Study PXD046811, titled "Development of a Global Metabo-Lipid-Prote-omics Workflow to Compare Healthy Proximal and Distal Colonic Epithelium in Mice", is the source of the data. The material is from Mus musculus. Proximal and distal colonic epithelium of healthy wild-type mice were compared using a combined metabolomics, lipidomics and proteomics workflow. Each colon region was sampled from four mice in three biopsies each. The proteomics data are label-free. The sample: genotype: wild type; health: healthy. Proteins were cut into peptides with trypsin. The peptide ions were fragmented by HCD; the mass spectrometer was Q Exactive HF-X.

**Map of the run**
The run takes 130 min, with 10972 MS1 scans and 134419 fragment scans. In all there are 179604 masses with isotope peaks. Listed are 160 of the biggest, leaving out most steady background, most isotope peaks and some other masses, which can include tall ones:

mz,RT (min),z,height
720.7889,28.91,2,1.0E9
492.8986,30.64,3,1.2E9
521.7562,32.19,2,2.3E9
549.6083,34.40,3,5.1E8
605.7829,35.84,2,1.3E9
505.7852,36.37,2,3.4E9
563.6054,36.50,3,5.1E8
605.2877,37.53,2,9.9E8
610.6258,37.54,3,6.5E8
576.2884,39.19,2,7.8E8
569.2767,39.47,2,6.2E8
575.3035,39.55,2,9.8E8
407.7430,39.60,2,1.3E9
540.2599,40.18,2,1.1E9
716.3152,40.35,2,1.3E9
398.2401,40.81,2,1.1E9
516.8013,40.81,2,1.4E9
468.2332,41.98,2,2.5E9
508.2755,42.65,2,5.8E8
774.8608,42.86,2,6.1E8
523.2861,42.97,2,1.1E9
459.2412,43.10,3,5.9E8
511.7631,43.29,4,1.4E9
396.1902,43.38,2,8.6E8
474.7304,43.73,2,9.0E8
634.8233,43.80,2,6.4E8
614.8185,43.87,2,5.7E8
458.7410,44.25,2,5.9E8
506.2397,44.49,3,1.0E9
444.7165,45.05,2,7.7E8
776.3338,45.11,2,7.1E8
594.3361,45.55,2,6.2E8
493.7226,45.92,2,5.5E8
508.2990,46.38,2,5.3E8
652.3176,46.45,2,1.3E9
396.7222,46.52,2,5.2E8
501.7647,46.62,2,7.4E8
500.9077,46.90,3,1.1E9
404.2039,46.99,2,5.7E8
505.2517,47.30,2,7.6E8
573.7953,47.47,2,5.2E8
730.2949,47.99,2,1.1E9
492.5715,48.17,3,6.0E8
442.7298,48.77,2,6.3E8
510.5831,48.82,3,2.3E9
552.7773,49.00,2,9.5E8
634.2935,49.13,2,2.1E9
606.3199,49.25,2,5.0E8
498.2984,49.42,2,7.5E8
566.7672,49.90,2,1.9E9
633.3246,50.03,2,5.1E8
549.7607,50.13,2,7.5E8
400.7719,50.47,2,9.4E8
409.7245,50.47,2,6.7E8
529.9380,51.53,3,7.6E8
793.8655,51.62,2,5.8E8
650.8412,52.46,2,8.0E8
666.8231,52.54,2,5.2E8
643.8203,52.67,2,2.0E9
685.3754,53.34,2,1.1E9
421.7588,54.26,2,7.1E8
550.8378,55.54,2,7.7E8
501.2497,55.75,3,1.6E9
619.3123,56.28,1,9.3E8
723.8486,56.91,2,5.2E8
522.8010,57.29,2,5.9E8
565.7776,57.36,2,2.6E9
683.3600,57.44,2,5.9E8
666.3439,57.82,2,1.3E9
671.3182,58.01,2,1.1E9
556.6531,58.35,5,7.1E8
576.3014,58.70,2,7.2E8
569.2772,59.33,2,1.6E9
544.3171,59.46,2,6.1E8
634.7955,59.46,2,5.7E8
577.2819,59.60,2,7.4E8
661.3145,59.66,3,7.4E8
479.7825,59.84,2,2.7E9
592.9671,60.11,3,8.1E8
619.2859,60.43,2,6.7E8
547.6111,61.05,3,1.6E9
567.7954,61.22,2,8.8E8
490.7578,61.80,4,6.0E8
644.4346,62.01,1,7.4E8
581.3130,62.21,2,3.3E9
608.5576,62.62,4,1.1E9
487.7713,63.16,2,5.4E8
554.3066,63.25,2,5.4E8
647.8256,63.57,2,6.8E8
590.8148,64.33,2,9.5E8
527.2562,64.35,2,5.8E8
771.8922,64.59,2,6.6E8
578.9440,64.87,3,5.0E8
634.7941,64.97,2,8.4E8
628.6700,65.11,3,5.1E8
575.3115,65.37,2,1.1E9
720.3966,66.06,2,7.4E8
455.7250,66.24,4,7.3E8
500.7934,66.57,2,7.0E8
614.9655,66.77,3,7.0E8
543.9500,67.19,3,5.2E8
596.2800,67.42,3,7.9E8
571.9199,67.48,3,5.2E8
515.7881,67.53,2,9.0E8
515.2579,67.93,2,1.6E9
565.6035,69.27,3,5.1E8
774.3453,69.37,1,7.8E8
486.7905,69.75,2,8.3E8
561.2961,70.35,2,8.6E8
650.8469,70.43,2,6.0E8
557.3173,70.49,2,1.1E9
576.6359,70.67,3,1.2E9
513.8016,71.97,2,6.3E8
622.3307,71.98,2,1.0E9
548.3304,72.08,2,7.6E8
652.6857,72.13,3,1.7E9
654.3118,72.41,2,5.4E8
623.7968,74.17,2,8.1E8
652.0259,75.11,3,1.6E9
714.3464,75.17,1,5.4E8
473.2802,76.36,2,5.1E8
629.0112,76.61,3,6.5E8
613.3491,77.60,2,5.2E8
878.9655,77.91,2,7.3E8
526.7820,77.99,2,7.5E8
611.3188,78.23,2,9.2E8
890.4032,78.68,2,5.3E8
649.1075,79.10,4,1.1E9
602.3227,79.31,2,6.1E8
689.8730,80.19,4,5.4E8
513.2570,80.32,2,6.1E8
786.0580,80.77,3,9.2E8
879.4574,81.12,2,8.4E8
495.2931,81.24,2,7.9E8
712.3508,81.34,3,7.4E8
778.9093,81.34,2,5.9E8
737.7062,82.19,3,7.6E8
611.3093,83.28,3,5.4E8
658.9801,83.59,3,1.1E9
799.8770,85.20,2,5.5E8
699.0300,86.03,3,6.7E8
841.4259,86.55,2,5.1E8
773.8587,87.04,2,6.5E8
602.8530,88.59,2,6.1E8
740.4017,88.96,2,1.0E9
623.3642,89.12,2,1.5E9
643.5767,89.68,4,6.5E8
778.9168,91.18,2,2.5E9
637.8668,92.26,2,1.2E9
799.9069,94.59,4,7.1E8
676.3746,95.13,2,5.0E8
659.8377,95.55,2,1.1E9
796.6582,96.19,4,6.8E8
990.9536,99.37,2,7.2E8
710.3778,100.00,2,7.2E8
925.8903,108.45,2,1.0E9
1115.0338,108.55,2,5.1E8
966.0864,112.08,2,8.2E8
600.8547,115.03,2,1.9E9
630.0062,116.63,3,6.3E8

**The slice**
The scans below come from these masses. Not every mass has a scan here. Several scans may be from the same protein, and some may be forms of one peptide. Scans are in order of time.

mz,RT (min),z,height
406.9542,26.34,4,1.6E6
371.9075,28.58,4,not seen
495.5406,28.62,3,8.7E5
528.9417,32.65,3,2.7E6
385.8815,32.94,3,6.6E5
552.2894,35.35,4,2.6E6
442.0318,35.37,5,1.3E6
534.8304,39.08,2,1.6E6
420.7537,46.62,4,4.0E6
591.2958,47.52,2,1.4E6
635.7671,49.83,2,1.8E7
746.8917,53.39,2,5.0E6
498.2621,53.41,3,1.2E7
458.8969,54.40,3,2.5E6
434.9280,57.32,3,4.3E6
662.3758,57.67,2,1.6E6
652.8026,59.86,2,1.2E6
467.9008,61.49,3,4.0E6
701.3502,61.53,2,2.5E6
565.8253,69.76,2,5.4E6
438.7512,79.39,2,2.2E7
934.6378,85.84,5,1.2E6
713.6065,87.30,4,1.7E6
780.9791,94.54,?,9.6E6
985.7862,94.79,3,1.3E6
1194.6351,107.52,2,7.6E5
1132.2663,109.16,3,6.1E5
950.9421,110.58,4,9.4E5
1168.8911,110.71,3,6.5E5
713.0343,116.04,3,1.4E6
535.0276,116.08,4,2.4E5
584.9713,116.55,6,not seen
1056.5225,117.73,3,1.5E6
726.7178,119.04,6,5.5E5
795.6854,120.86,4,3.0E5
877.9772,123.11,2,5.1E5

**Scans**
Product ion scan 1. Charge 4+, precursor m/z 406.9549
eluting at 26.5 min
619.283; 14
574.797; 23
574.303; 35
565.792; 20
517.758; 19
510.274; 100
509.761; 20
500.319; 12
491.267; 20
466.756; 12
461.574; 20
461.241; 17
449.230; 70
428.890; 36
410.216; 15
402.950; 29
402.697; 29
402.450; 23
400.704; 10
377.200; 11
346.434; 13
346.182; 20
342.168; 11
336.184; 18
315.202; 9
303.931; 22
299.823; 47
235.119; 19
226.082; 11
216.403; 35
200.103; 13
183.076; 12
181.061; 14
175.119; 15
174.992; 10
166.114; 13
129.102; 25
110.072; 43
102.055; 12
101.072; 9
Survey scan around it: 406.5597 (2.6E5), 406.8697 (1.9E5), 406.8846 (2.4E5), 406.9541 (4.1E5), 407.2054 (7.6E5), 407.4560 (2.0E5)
Marked peaks: 175.119 y1; 166.114 y2^2; 336.184 y5^2; 400.704 y6^2; 449.230 y7^2; 299.823 y7^3; 517.758 y8^2; 574.303 y9^2; 428.890 y10^3; 461.241 y11^3; 346.182 y11^4; 565.792 y9-NH3^2; 226.082 b2-H2O; 101.072 a1; 402.450 p-H2O^4; 402.697 p-NH3^4; 235.119 int. PH; 102.055 imm. E; 110.072 imm. H; 346.434 y11^4 13C; 402.950 p-NH3^4 13C; 461.574 y11^3 13C
Top hit: QDPHLHPENPERR (very strong)

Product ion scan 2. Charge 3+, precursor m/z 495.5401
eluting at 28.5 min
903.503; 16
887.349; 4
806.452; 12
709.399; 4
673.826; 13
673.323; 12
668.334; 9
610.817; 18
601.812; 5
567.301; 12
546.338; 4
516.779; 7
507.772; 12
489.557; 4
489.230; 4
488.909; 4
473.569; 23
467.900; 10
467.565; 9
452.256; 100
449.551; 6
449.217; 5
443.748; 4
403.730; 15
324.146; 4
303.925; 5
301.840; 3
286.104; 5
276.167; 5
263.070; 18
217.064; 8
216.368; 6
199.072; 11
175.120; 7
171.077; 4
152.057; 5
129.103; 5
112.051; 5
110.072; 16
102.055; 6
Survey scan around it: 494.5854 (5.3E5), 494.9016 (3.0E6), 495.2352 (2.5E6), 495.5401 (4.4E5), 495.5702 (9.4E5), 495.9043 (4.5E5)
Marked peaks: 175.120 y1; 887.349 y7; 324.146 b2; 110.072 imm. H
Top hit: HWHHSC[Carbamidomethyl]FSC[Carbamidomethyl]AR (strong)

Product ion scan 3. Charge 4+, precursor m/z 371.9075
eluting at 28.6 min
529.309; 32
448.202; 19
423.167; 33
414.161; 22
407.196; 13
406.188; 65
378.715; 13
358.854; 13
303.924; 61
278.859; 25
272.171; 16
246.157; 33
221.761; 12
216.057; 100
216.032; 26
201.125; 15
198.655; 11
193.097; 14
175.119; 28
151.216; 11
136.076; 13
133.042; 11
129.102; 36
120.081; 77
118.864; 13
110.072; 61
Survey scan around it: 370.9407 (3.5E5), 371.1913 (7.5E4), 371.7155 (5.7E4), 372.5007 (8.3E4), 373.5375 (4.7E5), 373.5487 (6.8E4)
Marked peaks: 175.119 y1; 246.157 y2; 406.188 y3; 423.167 b6^2; 414.161 b6-H2O^2; 110.072 imm. H; 120.081 imm. F; 133.042 imm. C(cam)
Top hit: HWHHSC[Carbamidomethyl]FSC[Carbamidomethyl]AR (strong)

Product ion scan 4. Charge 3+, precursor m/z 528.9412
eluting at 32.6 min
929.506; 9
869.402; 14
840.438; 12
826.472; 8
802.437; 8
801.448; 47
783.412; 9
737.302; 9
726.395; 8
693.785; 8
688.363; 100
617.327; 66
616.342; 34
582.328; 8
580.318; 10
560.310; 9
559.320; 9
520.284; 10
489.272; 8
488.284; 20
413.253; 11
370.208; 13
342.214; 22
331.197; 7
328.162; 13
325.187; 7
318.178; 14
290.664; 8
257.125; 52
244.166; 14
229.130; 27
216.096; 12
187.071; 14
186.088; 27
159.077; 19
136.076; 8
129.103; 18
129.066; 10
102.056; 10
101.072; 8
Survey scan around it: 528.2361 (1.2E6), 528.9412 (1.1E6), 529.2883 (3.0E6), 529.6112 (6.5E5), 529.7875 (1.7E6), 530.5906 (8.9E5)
Marked peaks: 318.178 y4; 488.284 y6; 559.320 y7; 616.342 y8; 726.395 b8; 783.412 b9; 840.438 b10; 129.103 y1-H2O; 102.056 imm. E
Top hit: RPITGGSGGGEGAGLGGGK (strong)
Probable co-eluting peptide: GAGAIAGASASPK (2+, m/z 529.29): 129.066 b2; 186.088 b3; 244.166 y2; 257.125 b4; 331.197 y3; 370.208 b5; 617.327 y7; 688.363 y8; 801.448 y9; 929.506 y11

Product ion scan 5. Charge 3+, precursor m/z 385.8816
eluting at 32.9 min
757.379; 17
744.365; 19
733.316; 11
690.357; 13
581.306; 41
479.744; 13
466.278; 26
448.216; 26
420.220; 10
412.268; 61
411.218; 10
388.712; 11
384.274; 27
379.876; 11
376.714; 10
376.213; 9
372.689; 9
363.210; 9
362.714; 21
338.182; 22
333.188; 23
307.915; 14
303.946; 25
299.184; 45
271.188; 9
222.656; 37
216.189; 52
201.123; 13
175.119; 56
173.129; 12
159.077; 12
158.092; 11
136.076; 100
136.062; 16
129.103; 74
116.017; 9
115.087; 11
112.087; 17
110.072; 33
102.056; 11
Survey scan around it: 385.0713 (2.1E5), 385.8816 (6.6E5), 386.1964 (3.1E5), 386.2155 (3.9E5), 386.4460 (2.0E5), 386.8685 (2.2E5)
Marked peaks: 175.119 y1; 338.182 y2; 466.278 y3; 581.306 y4; 744.365 y5; 372.689 y5^2; 299.184 b3; 412.268 b4; 690.357 b6; 158.092 y1-NH3; 420.220 y6-H2O^2; 271.188 a3; 384.274 a4; 379.876 p-H2O^3; 112.087 imm. R-NH3; 136.076 imm. Y
Top hit: RAAIYDKYR (very strong)

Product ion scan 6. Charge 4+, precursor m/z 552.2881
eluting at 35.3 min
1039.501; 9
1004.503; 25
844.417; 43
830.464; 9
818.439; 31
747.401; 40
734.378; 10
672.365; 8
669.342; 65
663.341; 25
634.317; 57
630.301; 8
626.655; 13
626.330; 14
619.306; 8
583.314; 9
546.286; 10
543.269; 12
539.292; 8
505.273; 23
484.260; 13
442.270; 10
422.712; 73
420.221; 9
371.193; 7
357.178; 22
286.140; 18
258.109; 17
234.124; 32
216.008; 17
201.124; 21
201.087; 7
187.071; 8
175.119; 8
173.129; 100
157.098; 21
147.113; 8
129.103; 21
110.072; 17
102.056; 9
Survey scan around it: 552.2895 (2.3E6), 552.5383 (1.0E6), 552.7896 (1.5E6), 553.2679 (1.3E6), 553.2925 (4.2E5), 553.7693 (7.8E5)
Marked peaks: 147.113 y1; 539.292 y5; 484.260 y8^2; 583.314 y15^3; 626.330 y16^3; 669.342 y17^3; 201.124 b2; 129.103 y1-H2O; 672.365 y12-H2O^2; 173.129 a2; 102.056 imm. E; 110.072 imm. H
Top hit: SLEEERTPTPVHYKPHGTK (strong)

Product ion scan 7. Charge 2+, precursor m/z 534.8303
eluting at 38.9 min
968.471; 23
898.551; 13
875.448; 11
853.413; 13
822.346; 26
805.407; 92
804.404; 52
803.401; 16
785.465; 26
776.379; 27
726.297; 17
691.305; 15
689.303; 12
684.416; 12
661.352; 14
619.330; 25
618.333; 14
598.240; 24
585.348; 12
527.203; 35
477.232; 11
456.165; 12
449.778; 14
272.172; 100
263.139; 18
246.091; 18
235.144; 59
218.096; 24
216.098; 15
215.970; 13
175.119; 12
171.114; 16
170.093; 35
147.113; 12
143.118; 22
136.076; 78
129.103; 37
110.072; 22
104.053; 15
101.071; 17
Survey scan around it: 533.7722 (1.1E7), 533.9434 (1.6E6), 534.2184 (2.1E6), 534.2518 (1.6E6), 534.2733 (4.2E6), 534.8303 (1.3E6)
Marked peaks: 147.113 y1; 585.348 y5; 684.416 y6; 785.465 y7; 898.551 y8; 449.778 y8^2; 171.114 b2; 129.103 y1-H2O; 143.118 a2; 101.071 imm. Q
Top hit: AVITVQRPGK (strong)
Probable co-eluting peptide: HGTC[Carbamidomethyl]AAQVDALNSEK (3+, m/z 534.25): 456.165 b4; 477.232 y4; 527.203 b5; 598.240 b6; 661.352 y6; 726.297 b7; 776.379 y7; 875.448 y8

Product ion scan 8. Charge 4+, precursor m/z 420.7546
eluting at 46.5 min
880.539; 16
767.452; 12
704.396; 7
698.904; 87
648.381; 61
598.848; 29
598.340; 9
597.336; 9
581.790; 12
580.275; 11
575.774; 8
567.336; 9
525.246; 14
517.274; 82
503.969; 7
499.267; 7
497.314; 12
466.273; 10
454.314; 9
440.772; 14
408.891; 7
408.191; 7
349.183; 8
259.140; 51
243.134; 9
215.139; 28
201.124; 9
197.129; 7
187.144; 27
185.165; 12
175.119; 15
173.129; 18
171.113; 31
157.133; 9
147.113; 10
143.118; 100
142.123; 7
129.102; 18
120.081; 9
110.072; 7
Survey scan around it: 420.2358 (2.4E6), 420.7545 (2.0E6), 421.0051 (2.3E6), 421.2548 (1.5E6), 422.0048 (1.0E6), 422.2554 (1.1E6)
Marked peaks: 175.119 y1; 349.183 y3; 517.274 y5; 259.140 y5^2; 598.848 y11^2; 648.381 y12^2; 698.904 y13^2; 466.273 y13^3; 503.969 y14^3; 171.113 b2; 499.267 y5-H2O; 143.118 a2; 173.129 int. TV-CO; 187.144 int. IT-CO; 197.129 int. IT-H2O; 201.124 int. TV; 215.139 int. IT
Top hit: AVITVQRPGKIPASSR (strong)

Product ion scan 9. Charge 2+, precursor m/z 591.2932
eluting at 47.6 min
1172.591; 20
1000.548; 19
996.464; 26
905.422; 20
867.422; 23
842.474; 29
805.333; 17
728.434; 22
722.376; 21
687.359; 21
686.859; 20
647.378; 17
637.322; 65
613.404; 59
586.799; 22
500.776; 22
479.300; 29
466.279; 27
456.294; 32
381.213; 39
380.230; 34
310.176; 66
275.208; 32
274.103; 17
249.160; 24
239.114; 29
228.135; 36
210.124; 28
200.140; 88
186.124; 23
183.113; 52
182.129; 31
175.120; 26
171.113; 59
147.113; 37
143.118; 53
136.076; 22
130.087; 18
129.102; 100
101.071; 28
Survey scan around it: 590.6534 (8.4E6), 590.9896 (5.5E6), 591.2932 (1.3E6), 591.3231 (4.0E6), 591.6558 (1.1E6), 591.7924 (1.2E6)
Marked peaks: 175.120 y1; 867.422 y7; 996.464 y8; 186.124 b2
Top hit: GKESLESEFR (strong)

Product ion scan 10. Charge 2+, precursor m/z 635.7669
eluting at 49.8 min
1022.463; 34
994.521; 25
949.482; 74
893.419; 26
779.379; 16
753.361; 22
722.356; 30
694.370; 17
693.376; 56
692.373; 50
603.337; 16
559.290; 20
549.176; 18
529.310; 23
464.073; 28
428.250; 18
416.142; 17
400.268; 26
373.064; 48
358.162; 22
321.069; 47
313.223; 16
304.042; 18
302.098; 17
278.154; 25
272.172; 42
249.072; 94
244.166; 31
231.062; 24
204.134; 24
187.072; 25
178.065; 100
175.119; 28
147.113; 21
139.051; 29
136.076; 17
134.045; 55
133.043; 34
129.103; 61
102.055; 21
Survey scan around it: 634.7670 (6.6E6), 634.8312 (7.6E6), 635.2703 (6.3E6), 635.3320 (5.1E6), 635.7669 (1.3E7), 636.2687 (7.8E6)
Marked peaks: 134.045 y1; 249.072 y2; 549.176 y6; 313.223 b3; 428.250 b4; 559.290 b5; 722.356 b6; 779.379 b7; 893.419 b9; 1022.463 b10; 231.062 y2-H2O; 302.098 int. GED; 102.055 imm. E; 136.076 imm. Y
Top hit: KLADMYGGGEDD (very strong)

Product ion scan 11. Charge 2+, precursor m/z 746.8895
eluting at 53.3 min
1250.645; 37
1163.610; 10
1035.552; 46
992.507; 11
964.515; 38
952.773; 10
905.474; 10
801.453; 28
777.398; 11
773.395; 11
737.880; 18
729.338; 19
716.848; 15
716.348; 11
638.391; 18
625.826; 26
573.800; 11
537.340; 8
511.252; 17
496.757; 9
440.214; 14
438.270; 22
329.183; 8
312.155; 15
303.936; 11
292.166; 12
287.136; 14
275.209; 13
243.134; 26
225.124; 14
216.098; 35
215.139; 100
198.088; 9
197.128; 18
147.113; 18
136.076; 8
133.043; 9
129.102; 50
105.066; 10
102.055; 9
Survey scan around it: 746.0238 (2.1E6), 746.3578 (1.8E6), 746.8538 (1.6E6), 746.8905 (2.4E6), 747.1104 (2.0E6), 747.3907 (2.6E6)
Marked peaks: 147.113 y1; 275.209 y2; 438.270 y3; 537.340 y4; 638.391 y5; 801.453 y6; 964.515 y7; 1035.552 y8; 1163.610 y9; 1250.645 y10; 625.826 y10^2; 243.134 b2; 129.102 y1-H2O; 573.800 y9-NH3^2; 225.124 b2-H2O; 312.155 b3-H2O; 440.214 b4-H2O; 511.252 b5-H2O; 102.055 a1; 215.139 a2; 737.880 p-H2O^2; 198.088 int. SQ-H2O; 216.098 int. SQ; 287.136 int. SQA; 292.166 int. YK; 329.183 int. ISQ; 136.076 imm. Y
Top hit: EISQAYYTVYKK (very strong)

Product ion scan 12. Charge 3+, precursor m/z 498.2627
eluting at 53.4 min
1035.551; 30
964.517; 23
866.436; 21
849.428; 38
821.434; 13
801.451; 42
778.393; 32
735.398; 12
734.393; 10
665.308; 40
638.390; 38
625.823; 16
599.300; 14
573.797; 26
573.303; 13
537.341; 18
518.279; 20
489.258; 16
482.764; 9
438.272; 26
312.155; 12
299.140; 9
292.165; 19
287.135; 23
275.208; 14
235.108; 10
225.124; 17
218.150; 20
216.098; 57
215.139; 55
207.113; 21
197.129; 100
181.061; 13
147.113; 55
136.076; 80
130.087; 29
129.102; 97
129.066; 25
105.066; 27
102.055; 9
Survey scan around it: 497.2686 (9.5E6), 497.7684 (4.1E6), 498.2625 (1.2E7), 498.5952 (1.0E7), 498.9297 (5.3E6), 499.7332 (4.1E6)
The same neutral mass as scan 11, at another charge and at about the same time. The peaks in common include scan 11's y2, y3, y4, y5, y6, y7, y8 and y10^2.
Marked peaks: 147.113 y1; 275.208 y2; 438.272 y3; 537.341 y4; 638.390 y5; 801.451 y6; 964.517 y7; 482.764 y7^2; 1035.551 y8; 518.279 y8^2; 625.823 y10^2; 129.102 y1-H2O; 130.087 y1-NH3; 573.303 y9-H2O^2; 573.797 y9-NH3^2; 225.124 b2-H2O; 312.155 b3-H2O; 102.055 a1; 215.139 a2; 207.113 int. AY-CO; 216.098 int. SQ; 235.108 int. AY; 287.135 int. SQA; 292.165 int. YK; 136.076 imm. Y
Top hit: EISQAYYTVYKK (very strong)

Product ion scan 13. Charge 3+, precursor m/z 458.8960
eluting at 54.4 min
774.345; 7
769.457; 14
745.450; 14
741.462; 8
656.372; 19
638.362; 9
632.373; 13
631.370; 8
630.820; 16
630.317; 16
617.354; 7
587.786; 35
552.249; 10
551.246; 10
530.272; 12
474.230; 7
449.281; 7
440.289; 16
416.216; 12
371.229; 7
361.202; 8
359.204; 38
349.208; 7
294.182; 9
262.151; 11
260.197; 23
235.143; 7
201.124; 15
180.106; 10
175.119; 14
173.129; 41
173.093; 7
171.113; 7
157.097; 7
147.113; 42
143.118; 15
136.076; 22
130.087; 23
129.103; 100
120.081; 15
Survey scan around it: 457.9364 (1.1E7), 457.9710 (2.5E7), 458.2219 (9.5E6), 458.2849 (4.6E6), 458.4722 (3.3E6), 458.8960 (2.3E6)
Marked peaks: 175.119 y1; 416.216 y7^2; 530.272 y9^2; 587.786 y10^2; 201.124 b2; 173.129 a2
Top hit: SIDLDSVC[Carbamidomethyl]GRPR (strong)

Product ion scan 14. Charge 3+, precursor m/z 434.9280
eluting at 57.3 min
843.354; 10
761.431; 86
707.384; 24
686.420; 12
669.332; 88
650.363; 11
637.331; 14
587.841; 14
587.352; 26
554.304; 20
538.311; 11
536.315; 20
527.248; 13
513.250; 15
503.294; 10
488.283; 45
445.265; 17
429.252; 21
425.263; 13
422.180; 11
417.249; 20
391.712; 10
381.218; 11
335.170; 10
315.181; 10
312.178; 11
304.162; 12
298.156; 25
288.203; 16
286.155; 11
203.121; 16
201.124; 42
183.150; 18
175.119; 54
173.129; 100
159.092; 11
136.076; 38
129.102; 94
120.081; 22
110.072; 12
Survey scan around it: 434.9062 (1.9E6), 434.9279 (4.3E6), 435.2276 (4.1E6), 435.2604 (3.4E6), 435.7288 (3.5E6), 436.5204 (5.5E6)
Marked peaks: 175.119 y1; 536.315 y4; 761.431 y6; 381.218 y6^2; 445.265 y7^2; 538.311 y8^2; 587.841 y9^2; 429.252 p-NH3^3; 120.081 imm. F; 159.092 imm. W
Top hit: KVWKPQLFTR (very strong)
Probable co-eluting peptide: GSSAADKVVAEIR (3+, m/z 434.91): 288.203 y2; 417.249 y3; 488.283 y4; 587.352 y5; 686.420 y6

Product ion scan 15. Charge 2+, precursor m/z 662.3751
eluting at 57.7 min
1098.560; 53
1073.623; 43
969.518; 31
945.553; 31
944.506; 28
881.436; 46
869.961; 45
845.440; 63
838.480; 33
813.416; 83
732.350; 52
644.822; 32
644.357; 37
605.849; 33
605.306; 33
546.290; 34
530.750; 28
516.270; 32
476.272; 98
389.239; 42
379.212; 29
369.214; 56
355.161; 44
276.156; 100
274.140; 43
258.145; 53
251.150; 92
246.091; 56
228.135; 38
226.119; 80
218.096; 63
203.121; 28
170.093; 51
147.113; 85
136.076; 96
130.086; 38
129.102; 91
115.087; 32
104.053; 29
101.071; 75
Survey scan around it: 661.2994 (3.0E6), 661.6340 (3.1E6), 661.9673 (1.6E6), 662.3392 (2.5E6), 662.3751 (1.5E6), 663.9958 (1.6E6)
Marked peaks: 147.113 y1; 276.156 y2; 546.290 y4; 258.145 b2; 129.102 y1-H2O; 130.086 y1-NH3
Top hit: KEFIIFNREK (strong)

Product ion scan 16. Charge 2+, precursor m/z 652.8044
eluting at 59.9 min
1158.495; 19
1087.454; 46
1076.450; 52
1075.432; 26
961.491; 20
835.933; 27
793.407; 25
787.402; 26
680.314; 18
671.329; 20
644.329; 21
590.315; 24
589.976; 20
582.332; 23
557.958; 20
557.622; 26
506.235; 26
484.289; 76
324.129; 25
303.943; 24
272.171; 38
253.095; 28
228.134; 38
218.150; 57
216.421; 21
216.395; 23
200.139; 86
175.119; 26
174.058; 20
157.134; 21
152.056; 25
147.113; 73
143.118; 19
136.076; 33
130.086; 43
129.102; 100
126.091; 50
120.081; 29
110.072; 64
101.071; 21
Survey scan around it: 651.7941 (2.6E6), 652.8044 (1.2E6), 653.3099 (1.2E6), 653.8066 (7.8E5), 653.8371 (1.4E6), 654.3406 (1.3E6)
Marked peaks: 147.113 y1; 218.150 y2; 174.058 b1; 1087.454 b8; 1158.495 b9; 129.102 y1-H2O; 130.086 y1-NH3; 200.139 y2-H2O
Top hit: [Acetyl]-MEELRC[Carbamidomethyl]PEAK (strong)

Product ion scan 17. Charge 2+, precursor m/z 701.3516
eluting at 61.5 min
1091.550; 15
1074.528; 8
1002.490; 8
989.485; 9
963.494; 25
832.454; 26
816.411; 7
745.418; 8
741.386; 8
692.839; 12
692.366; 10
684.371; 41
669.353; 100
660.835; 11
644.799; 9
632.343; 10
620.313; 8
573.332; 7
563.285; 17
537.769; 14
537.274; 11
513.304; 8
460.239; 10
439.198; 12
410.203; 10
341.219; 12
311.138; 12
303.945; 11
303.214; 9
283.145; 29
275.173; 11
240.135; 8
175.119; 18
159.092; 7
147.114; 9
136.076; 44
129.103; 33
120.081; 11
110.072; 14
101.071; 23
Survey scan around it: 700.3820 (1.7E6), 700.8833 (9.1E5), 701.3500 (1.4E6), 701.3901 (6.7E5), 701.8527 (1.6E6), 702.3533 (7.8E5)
Marked peaks: 175.119 y1; 303.214 y2; 632.343 y5; 745.418 y6; 832.454 y7; 963.494 y8; 1091.550 y9; 311.138 b2; 439.198 b3; 1074.528 y9-NH3; 537.274 y9-H2O^2; 537.769 y9-NH3^2; 283.145 a2; 692.839 p-NH3^2; 101.071 imm. Q; 120.081 imm. F; 136.076 imm. Y
Top hit: YFQMSLEAEKR (strong)

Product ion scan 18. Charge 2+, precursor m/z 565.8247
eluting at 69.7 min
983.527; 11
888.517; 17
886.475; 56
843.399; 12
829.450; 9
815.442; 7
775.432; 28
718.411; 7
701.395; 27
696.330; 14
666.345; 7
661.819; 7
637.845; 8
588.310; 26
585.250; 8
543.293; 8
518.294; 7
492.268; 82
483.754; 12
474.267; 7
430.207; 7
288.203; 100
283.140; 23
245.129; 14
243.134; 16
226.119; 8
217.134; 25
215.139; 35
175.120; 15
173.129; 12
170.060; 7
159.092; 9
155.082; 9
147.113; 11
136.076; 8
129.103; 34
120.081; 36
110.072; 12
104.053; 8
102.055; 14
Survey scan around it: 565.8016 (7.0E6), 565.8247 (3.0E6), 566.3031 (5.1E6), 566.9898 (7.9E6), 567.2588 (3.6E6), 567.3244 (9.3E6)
Marked peaks: 147.113 y1; 518.294 y5; 718.411 y7; 775.432 y8; 888.517 y9; 243.134 b2; 129.103 y1-H2O; 102.055 a1; 215.139 a2
Top hit: EIIGSLSNAVK (very strong)
Probable co-eluting peptide: FPGQLNADLR (2+, m/z 565.80): 175.120 y1; 245.129 b2; 288.203 y2; 430.207 b4; 474.267 y4; 543.293 b5; 588.310 y5; 701.395 y6; 829.450 y7; 843.399 b8; 886.475 y8; 983.527 y9

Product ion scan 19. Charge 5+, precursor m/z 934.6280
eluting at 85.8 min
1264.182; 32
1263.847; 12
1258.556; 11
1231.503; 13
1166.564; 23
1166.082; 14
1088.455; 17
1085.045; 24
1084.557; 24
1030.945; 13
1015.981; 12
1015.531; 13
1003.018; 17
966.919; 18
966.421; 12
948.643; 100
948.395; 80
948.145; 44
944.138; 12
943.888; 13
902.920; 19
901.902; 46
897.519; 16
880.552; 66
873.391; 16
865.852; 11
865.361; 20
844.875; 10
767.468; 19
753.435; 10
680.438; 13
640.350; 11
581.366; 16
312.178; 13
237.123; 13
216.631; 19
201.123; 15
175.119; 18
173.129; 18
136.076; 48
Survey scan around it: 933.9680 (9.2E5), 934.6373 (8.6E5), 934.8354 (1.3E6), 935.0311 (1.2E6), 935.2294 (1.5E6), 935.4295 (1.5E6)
Marked peaks: 175.119 y1; 312.178 y2; 640.350 y5; 753.435 y6; 1015.531 y8; 844.875 y14^2; 873.391 y15^2; 901.902 y16^2; 966.421 y17^2; 1030.945 y18^2; 1088.455 y19^2; 1231.503 y31^3; 1263.847 y32^3; 201.123 b2; 767.468 b7; 880.552 b8; 1003.018 b18^2; 1084.557 b19^2; 1166.082 b20^2; 173.129 a2; 136.076 imm. Y; 966.919 y17^2 13C; 1264.182 y32^3 13C
Top hit: TVVKEPLLPPDDDTRDNVYYYDEEGGGEEDQDFDLSQLHR (strong)

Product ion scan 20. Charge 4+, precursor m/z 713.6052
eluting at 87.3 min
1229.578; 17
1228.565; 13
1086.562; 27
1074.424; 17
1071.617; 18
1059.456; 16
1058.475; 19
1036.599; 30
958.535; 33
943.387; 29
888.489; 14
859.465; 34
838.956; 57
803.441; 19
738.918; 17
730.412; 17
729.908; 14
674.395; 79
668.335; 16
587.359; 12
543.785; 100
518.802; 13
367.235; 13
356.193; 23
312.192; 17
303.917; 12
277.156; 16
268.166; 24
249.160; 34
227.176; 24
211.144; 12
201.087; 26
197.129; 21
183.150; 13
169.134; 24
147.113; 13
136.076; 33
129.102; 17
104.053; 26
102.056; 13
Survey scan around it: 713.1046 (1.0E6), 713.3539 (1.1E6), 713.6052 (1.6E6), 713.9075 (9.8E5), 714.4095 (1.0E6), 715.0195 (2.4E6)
Marked peaks: 147.113 y1; 587.359 y5; 268.166 y7^3; 1036.599 y9; 518.802 y9^2; 674.395 y12^2; 738.918 y13^2; 803.441 y14^2; 838.956 y15^2; 888.489 y16^2; 277.156 b2; 668.335 b5; 943.387 b7; 1074.424 b8; 129.102 y1-H2O; 729.908 y13-H2O^2; 249.160 a2; 183.150 int. PI-CO; 201.087 int. AE; 211.144 int. PI; 312.192 int. PIT; 102.056 imm. E; 104.053 imm. M; 136.076 imm. Y; 730.412 y13-H2O^2 13C
Top hit: YIEYVC[Carbamidomethyl]DMVAEEPITPHSKPMLVK isolated at M+2 (very strong)

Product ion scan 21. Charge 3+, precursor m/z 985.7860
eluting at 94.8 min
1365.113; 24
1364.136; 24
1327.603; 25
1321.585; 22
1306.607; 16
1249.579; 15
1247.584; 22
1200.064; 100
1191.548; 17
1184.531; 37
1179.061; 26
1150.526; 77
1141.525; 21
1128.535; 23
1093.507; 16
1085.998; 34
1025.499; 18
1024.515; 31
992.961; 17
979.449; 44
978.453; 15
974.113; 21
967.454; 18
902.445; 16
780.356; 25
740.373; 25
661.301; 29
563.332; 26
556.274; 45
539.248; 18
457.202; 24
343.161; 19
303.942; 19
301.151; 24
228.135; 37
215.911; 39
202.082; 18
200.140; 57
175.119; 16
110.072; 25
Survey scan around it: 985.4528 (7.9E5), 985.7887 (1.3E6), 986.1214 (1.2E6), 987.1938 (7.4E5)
Marked peaks: -
Top hit: unknown

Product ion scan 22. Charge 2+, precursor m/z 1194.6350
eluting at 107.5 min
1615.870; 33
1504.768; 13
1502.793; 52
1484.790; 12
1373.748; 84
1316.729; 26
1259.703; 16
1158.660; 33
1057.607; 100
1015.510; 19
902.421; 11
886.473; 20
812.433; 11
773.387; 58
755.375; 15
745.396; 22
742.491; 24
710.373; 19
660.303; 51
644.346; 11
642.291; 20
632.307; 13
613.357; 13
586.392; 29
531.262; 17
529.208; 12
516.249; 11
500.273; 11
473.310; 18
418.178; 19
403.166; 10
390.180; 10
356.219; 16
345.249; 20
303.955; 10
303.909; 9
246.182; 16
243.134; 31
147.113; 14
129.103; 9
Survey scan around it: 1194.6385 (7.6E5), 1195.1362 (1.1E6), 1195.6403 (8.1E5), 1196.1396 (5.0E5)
Marked peaks: 147.113 y1; 246.182 y2; 345.249 y3; 473.310 y4; 586.392 y5; 742.491 y7; 1057.607 y10; 1158.660 y11; 1259.703 y12; 1316.729 y13; 1373.748 y14; 1502.793 y15; 1615.870 y16; 243.134 b2; 356.219 b3; 516.249 b4; 660.303 b6; 773.387 b7; 886.473 b8; 1015.510 b9; 129.103 y1-H2O; 1484.790 y15-H2O; 642.291 b6-H2O; 755.375 b7-H2O; 632.307 a6; 745.396 a7; 403.166 int. ELC[Carbamidomethyl]; 418.178 int. LC[Carbamidomethyl]SG
Top hit: IELC[Carbamidomethyl]SGLLEGGTTPSMGVLQVVK (very strong)

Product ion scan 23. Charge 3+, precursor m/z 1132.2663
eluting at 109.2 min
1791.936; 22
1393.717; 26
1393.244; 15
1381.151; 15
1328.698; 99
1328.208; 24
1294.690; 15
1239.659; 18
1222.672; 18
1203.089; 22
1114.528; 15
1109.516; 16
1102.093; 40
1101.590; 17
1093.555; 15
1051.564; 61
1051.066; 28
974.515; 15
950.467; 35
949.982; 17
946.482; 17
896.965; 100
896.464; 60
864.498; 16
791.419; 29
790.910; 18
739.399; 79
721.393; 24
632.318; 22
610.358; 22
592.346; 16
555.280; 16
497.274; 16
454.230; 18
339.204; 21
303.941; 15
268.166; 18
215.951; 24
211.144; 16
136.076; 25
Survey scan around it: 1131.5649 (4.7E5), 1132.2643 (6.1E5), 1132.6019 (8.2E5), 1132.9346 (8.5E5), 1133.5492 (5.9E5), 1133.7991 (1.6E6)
Marked peaks: 632.318 y5; 974.515 y9; 790.910 y15^2; 1791.936 y17; 896.464 y17^2; 1051.066 y20^2; 1101.590 y21^2; 1328.208 y26^2; 268.166 b3; 339.204 b4; 497.274 b6; 610.358 b7; 739.399 b8; 1093.555 b12; 592.346 b7-H2O; 721.393 b8-H2O; 454.230 int. PDAAV; 555.280 int. PDAAVT; 791.419 y15^2 13C; 896.965 y17^2 13C; 1051.564 y20^2 13C; 1102.093 y21^2 13C
Top hit: APVAGTLEPDAAVTPIVPNPASLTHSLAAIC[Carbamidomethyl]SPR isolated at M+1 (very weak); else APVAGTLEPDAAVTPIVPN[Deamidated]PASLTHSLAAIC[Carbamidomethyl]SPR (very weak)
Either deamidation, or the instrument picked a heavier isotope.

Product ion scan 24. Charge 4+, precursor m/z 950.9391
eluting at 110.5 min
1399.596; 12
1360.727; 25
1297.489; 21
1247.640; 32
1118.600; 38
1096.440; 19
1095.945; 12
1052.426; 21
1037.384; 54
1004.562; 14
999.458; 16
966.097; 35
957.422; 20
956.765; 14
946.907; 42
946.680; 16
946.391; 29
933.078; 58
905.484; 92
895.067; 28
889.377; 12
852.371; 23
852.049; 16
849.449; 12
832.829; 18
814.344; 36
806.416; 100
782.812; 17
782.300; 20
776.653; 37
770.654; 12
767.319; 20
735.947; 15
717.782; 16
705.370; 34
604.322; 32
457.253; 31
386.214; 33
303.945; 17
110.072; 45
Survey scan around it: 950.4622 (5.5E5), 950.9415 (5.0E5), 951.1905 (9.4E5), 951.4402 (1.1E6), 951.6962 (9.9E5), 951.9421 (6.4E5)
Marked peaks: 386.214 y3; 457.253 y4; 604.322 y5; 705.370 y6; 806.416 y7; 905.484 y8; 1004.562 y9; 1118.600 y10; 1247.640 y11; 1360.727 y12; 849.449 y15^2; 1037.384 b8; 1297.489 b10; 717.782 b11^2; 782.300 b12^2; 832.829 b13^2; 889.377 b14^2; 946.391 b15^2; 1052.426 b17^2; 1095.945 b18^2; 776.653 b19^3; 814.344 b20^3; 852.049 b21^3; 895.067 b22^3; 933.078 b23^3; 966.097 b24^3; 946.680 p-NH3^4; 110.072 imm. H; 1096.440 b18^2 13C
Top hit: C[Pyro-carbamidomethyl]FIC[Carbamidomethyl]DSRDPYHETLNPDSHLIENVVTTFAPNR (moderate)

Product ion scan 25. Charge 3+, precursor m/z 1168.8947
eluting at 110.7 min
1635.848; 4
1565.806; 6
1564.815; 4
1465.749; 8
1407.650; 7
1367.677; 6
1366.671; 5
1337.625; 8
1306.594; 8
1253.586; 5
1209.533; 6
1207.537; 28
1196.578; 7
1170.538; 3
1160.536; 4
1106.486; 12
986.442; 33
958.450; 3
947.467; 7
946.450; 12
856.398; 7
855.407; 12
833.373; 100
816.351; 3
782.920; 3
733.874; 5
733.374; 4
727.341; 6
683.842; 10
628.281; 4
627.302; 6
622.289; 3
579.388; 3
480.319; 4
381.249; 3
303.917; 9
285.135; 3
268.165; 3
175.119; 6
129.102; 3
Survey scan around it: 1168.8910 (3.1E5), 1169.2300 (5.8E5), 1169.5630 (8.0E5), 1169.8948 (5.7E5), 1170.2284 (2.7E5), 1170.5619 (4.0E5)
Marked peaks: 175.119 y1; 833.373 y6; 946.450 y7; 1106.486 y8; 1207.537 y9; 1306.594 y10; 1407.650 y11; 285.135 b2; 628.281 b5; 727.341 b6; 855.407 b7; 986.442 b8; 1196.578 b10; 1253.586 b11; 627.302 b11^2; 1366.671 b12; 683.842 b12^2; 1465.749 b13; 733.374 b13^2; 1564.815 b14; 782.920 b14^2; 1635.848 b15; 816.351 y6-NH3; 958.450 a8; 268.165 int. PLG; 381.249 int. PLGL; 480.319 int. PLGLV; 579.388 int. PLGLVV; 733.874 b13^2 13C; 1367.677 b12 13C; 1565.806 b14 13C
Top hit: HFIDDVQMPLGLVVASC[Carbamidomethyl]SQTVTC[Carbamidomethyl]IPNC[Carbamidomethyl]TWR (very strong)

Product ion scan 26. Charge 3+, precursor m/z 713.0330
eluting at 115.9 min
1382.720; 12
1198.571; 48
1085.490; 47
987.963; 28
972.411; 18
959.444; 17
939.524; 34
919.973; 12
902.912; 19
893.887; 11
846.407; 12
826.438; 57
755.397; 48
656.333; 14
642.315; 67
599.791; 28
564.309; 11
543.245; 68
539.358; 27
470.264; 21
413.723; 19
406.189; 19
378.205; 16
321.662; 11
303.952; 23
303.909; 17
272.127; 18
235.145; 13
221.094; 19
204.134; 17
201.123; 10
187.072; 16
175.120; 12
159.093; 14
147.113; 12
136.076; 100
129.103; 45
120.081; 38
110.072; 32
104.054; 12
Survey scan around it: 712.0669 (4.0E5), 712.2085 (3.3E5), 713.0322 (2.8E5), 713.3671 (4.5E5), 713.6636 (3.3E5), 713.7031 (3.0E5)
Marked peaks: 175.120 y1; 406.189 y3; 543.245 y4; 272.127 y4^2; 642.315 y5; 321.662 y5^2; 755.397 y6; 378.205 y6^2; 826.438 y7; 413.723 y7^2; 939.524 y8; 470.264 y8^2; 187.072 b2; 972.411 b9; 1085.490 b10; 1198.571 b11; 599.791 b11^2; 656.333 b12^2; 1382.720 b13; 201.123 int. LS; 110.072 imm. H; 120.081 imm. F
Top hit: GELSGHFEDLLLAIVHC[Carbamidomethyl]AR (very strong)

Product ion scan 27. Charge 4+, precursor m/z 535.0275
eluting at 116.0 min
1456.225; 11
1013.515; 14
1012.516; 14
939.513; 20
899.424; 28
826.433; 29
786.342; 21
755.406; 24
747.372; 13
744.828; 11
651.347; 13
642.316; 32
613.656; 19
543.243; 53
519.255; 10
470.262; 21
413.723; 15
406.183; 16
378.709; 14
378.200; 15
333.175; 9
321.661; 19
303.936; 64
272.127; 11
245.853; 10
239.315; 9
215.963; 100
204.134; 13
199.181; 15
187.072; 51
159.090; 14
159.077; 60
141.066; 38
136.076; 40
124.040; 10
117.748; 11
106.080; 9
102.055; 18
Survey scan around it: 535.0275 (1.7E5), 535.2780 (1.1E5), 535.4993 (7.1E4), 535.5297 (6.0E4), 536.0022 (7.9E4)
Same neutral mass as scan 26, at another charge and at about the same time. The peaks in common include that scan's y5, y5^2, y6, y6^2, y7, y7^2, y8 and y8^2.
Marked peaks: 406.183 y3; 543.243 y4; 272.127 y4^2; 642.316 y5; 321.661 y5^2; 755.406 y6; 378.200 y6^2; 826.433 y7; 413.723 y7^2; 939.513 y8; 470.262 y8^2; 187.072 b2; 159.077 a2; 102.055 imm. E
Top hit: GELSGHFEDLLLAIVHC[Carbamidomethyl]AR (strong)

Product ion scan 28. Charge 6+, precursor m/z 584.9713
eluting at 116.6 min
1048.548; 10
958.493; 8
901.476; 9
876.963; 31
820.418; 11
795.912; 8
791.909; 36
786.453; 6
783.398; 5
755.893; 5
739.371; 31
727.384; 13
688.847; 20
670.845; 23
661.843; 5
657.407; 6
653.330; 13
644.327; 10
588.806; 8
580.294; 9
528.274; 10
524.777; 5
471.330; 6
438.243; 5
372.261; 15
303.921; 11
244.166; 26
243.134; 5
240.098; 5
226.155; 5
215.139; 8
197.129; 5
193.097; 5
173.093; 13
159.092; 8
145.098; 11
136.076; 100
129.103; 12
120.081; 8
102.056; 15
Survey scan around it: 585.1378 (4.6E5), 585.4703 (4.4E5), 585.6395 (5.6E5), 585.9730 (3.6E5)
Marked peaks: 244.166 y2; 372.261 y3; 471.330 y4; 657.407 y5; 786.453 y6; 901.476 y7; 1048.548 y8; 524.777 y8^2; 588.806 y9^2; 653.330 y10^2; 688.847 y11^2; 739.371 y12^2; 795.912 y13^2; 173.093 b2; 438.243 b4; 129.103 y1-H2O; 226.155 y2-H2O; 580.294 y9-NH3^2; 644.327 y10-H2O^2; 661.843 b13-NH3^2; 145.098 a2; 876.963 p^4; 197.129 int. TL-H2O; 215.139 int. TL; 243.134 int. IE; 102.056 imm. E; 120.081 imm. F; 136.076 imm. Y; 159.092 imm. W
Top hit: TAHKNGSTLKETAIELGYLTAEQFDEWVKPK (strong)

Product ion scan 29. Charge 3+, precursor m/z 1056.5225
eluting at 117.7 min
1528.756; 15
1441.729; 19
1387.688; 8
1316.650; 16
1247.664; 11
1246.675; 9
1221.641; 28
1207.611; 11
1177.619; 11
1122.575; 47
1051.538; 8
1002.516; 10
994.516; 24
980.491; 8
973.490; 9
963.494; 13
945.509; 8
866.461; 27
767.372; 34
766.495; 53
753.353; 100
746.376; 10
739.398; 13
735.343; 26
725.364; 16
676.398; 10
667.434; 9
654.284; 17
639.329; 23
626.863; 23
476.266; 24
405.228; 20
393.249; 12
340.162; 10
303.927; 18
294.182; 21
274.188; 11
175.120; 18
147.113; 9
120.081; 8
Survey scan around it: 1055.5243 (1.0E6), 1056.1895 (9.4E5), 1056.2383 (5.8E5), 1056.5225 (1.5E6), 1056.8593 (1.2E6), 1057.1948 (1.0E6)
Marked peaks: 175.120 y1; 274.188 y2; 405.228 y3; 476.266 y4; 639.329 y5; 866.461 y7; 994.516 y8; 1122.575 y9; 1221.641 y10; 1441.729 y12; 1528.756 y13; 1207.611 y21^2; 340.162 b3; 654.284 b6; 753.353 b7; 963.494 b9; 1177.619 b11; 746.376 b14^2; 735.343 b7-H2O; 120.081 imm. F
Top hit: THTQDAVPLTLGQEFSGYVQQVQYAMVR isolated at M+1 (strong)

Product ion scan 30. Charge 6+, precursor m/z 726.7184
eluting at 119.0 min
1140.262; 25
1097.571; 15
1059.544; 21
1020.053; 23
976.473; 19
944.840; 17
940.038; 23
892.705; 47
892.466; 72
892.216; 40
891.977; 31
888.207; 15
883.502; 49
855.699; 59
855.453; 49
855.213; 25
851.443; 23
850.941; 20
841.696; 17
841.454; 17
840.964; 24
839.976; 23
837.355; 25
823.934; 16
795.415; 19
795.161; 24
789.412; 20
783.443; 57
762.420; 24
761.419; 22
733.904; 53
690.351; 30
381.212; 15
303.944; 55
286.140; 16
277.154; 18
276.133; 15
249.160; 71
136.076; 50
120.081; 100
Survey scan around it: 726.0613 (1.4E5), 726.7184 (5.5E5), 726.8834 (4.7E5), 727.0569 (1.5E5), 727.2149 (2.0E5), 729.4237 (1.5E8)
Marked peaks: 733.904 y12^2; 783.443 y13^2; 839.976 y14^2; 883.502 y15^2; 940.038 y16^2; 1020.053 y17^2; 1059.544 y27^3; 277.154 b2; 690.351 b7; 789.412 b8; 249.160 a2; 761.419 a8; 276.133 int. FGA; 286.140 int. DGL; 120.081 imm. F; 136.076 imm. Y; 762.420 a8 13C
Top hit: LYGADGLVFGALTEDGHIDKELC[Carbamidomethyl]LSLVALC[Carbamidomethyl]RPLPVTFHR isolated at M+2 (strong)

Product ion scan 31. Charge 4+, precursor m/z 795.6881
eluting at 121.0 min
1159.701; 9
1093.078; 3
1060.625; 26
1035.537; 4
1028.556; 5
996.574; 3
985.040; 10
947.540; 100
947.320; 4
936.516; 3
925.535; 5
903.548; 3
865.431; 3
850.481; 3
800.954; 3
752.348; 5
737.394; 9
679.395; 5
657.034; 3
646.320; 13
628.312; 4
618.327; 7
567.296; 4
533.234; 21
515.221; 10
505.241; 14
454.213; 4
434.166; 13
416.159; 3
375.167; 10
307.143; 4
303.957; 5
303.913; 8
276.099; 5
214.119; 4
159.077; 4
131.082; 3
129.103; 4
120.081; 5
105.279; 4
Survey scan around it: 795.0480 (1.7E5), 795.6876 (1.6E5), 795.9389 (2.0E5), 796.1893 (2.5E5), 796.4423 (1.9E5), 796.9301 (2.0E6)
Marked peaks: 752.348 y6; 865.431 y7; 1035.537 y9; 800.954 y14^2; 936.516 y17^2; 985.040 y18^2; 657.034 y18^3; 1028.556 y19^2; 214.119 b2; 925.535 b8; 996.574 b9; 129.103 y1-H2O; 120.081 imm. F
Top hit: VNEIKDILAQSPAAEPLKNIGILFEEAEK (strong)

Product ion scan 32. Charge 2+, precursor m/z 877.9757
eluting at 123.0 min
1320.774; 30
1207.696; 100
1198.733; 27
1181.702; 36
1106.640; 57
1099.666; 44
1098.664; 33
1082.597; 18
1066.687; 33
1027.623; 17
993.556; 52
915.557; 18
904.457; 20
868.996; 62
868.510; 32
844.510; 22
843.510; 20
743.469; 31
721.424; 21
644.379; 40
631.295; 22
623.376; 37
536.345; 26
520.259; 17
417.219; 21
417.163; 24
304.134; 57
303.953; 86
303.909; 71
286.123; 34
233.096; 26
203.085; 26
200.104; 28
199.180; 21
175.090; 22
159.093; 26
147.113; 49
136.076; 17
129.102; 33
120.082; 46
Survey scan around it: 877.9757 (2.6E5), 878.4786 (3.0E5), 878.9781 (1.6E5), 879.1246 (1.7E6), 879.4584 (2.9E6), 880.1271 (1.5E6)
Marked peaks: 147.113 y1; 536.345 y4; 623.376 y5; 993.556 y8; 1106.640 y9; 1207.696 y10; 1320.774 y11; 203.085 b2; 304.134 b3; 129.102 y1-H2O; 286.123 b3-H2O; 417.163 b4-H2O; 631.295 b6-H2O; 175.090 a2; 136.076 imm. Y
Top hit: AMTMLTIEQLSYLLK (very strong)

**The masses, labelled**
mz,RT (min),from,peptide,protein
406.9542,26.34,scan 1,QDPHLHPENPERR,Mrpl28
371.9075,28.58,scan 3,HWHHSC[Carbamidomethyl]FSC[Carbamidomethyl]AR,Fhl3
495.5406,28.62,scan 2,HWHHSC[Carbamidomethyl]FSC[Carbamidomethyl]AR,Fhl3
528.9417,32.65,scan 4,RPITGGSGGGEGAGLGGGK,Fhl3
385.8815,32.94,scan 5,RAAIYDKYR,Mrpl28
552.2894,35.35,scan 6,SLEEERTPTPVHYKPHGTK,Mrpl28
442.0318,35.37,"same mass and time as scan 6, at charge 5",SLEEERTPTPVHYKPHGTK,Mrpl28
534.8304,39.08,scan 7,AVITVQRPGK,Lamb1
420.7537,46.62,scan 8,AVITVQRPGKIPASSR,Lamb1
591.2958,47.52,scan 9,GKESLESEFR,Exoc7
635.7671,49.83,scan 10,KLADMYGGGEDD,Cdh1 (or a close relative)
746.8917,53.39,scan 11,EISQAYYTVYKK,Anxa3
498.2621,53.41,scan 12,EISQAYYTVYKK,Anxa3
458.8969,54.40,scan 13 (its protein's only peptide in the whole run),SIDLDSVC[Carbamidomethyl]GRPR,Prss32 (rests on one peptide)
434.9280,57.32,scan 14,KVWKPQLFTR,Mrpl28
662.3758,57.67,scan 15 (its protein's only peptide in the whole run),KEFIIFNREK,Stk32a (or a close relative) (rests on one peptide)
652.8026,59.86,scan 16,[Acetyl]-MEELRC[Carbamidomethyl]PEAK,Abitram
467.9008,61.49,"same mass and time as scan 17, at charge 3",YFQMSLEAEKR,Lamb1
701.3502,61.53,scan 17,YFQMSLEAEKR,Lamb1
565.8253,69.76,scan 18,EIIGSLSNAVK,Fcho2
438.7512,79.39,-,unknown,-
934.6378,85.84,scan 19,TVVKEPLLPPDDDTRDNVYYYDEEGGGEEDQDFDLSQLHR,Cdh1
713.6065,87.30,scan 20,YIEYVC[Carbamidomethyl]DMVAEEPITPHSKPMLVK isolated at M+2,Gak
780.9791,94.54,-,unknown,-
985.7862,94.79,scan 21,unknown,-
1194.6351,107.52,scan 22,IELC[Carbamidomethyl]SGLLEGGTTPSMGVLQVVK,Cutc
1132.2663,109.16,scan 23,APVAGTLEPDAAVTPIVPNPASLTHSLAAIC[Carbamidomethyl]SPR isolated at M+1 (only a guess),"Rflnb, if the peptide is right"
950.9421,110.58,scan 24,C[Pyro-carbamidomethyl]FIC[Carbamidomethyl]DSRDPYHETLNPDSHLIENVVTTFAPNR (uncertain),"Lamb1, if the peptide is right"
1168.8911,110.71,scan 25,HFIDDVQMPLGLVVASC[Carbamidomethyl]SQTVTC[Carbamidomethyl]IPNC[Carbamidomethyl]TWR,Rflnb
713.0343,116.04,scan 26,GELSGHFEDLLLAIVHC[Carbamidomethyl]AR,Anxa3
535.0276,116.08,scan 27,GELSGHFEDLLLAIVHC[Carbamidomethyl]AR,Anxa3
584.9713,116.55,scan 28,TAHKNGSTLKETAIELGYLTAEQFDEWVKPK,Fh
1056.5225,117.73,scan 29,THTQDAVPLTLGQEFSGYVQQVQYAMVR isolated at M+1,Fh
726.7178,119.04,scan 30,LYGADGLVFGALTEDGHIDKELC[Carbamidomethyl]LSLVALC[Carbamidomethyl]RPLPVTFHR isolated at M+2,Cutc
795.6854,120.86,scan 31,VNEIKDILAQSPAAEPLKNIGILFEEAEK,Lamb1
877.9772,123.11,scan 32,AMTMLTIEQLSYLLK,Zmynd8

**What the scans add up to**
- Scans 1, 5, 6 and 14: 4 peptides of Large ribosomal subunit protein bL28m (Mrpl28, Q9D1B9). These scans cover residues 31-49, 103-112 and 172-192 of its 257 residues.
- Scans 2, 3 and 4: 2 peptides of Four and a half LIM domains protein 3 (Fhl3, Q9R059). These scans cover residues 226-244 and 252-262 of its 289 residues.
- Scans 7, 8, 17 and 31: 4 peptides of Laminin subunit beta-1 (Lamb1, P02469). These scans cover residues 627-642, 1227-1255 and 1324-1334 of its 1786 residues. Scan 24 may belong here too.
- Scans 10 and 19: 2 peptides of Cadherin-1 (Cdh1, P09803). These scans cover residues 737-776 and 873-884 of its 884 residues. 1 of the peptides could also come from a close relative.
- Scans 11, 12, 26 and 27: 2 peptides of Annexin A3 (Anxa3, O35639). These scans cover residues 127-138 and 230-248 of its 323 residues.
- Scans 22 and 30: 2 peptides of Copper homeostasis protein cutC homolog (Cutc, Q9D8X1). These scans cover residues 48-70 and 107-145 of its 272 residues.
- Scans 28 and 29: 2 peptides of Fumarate hydratase, mitochondrial (Fh, P97807). These scans cover residues 231-258 and 471-501 of its 507 residues.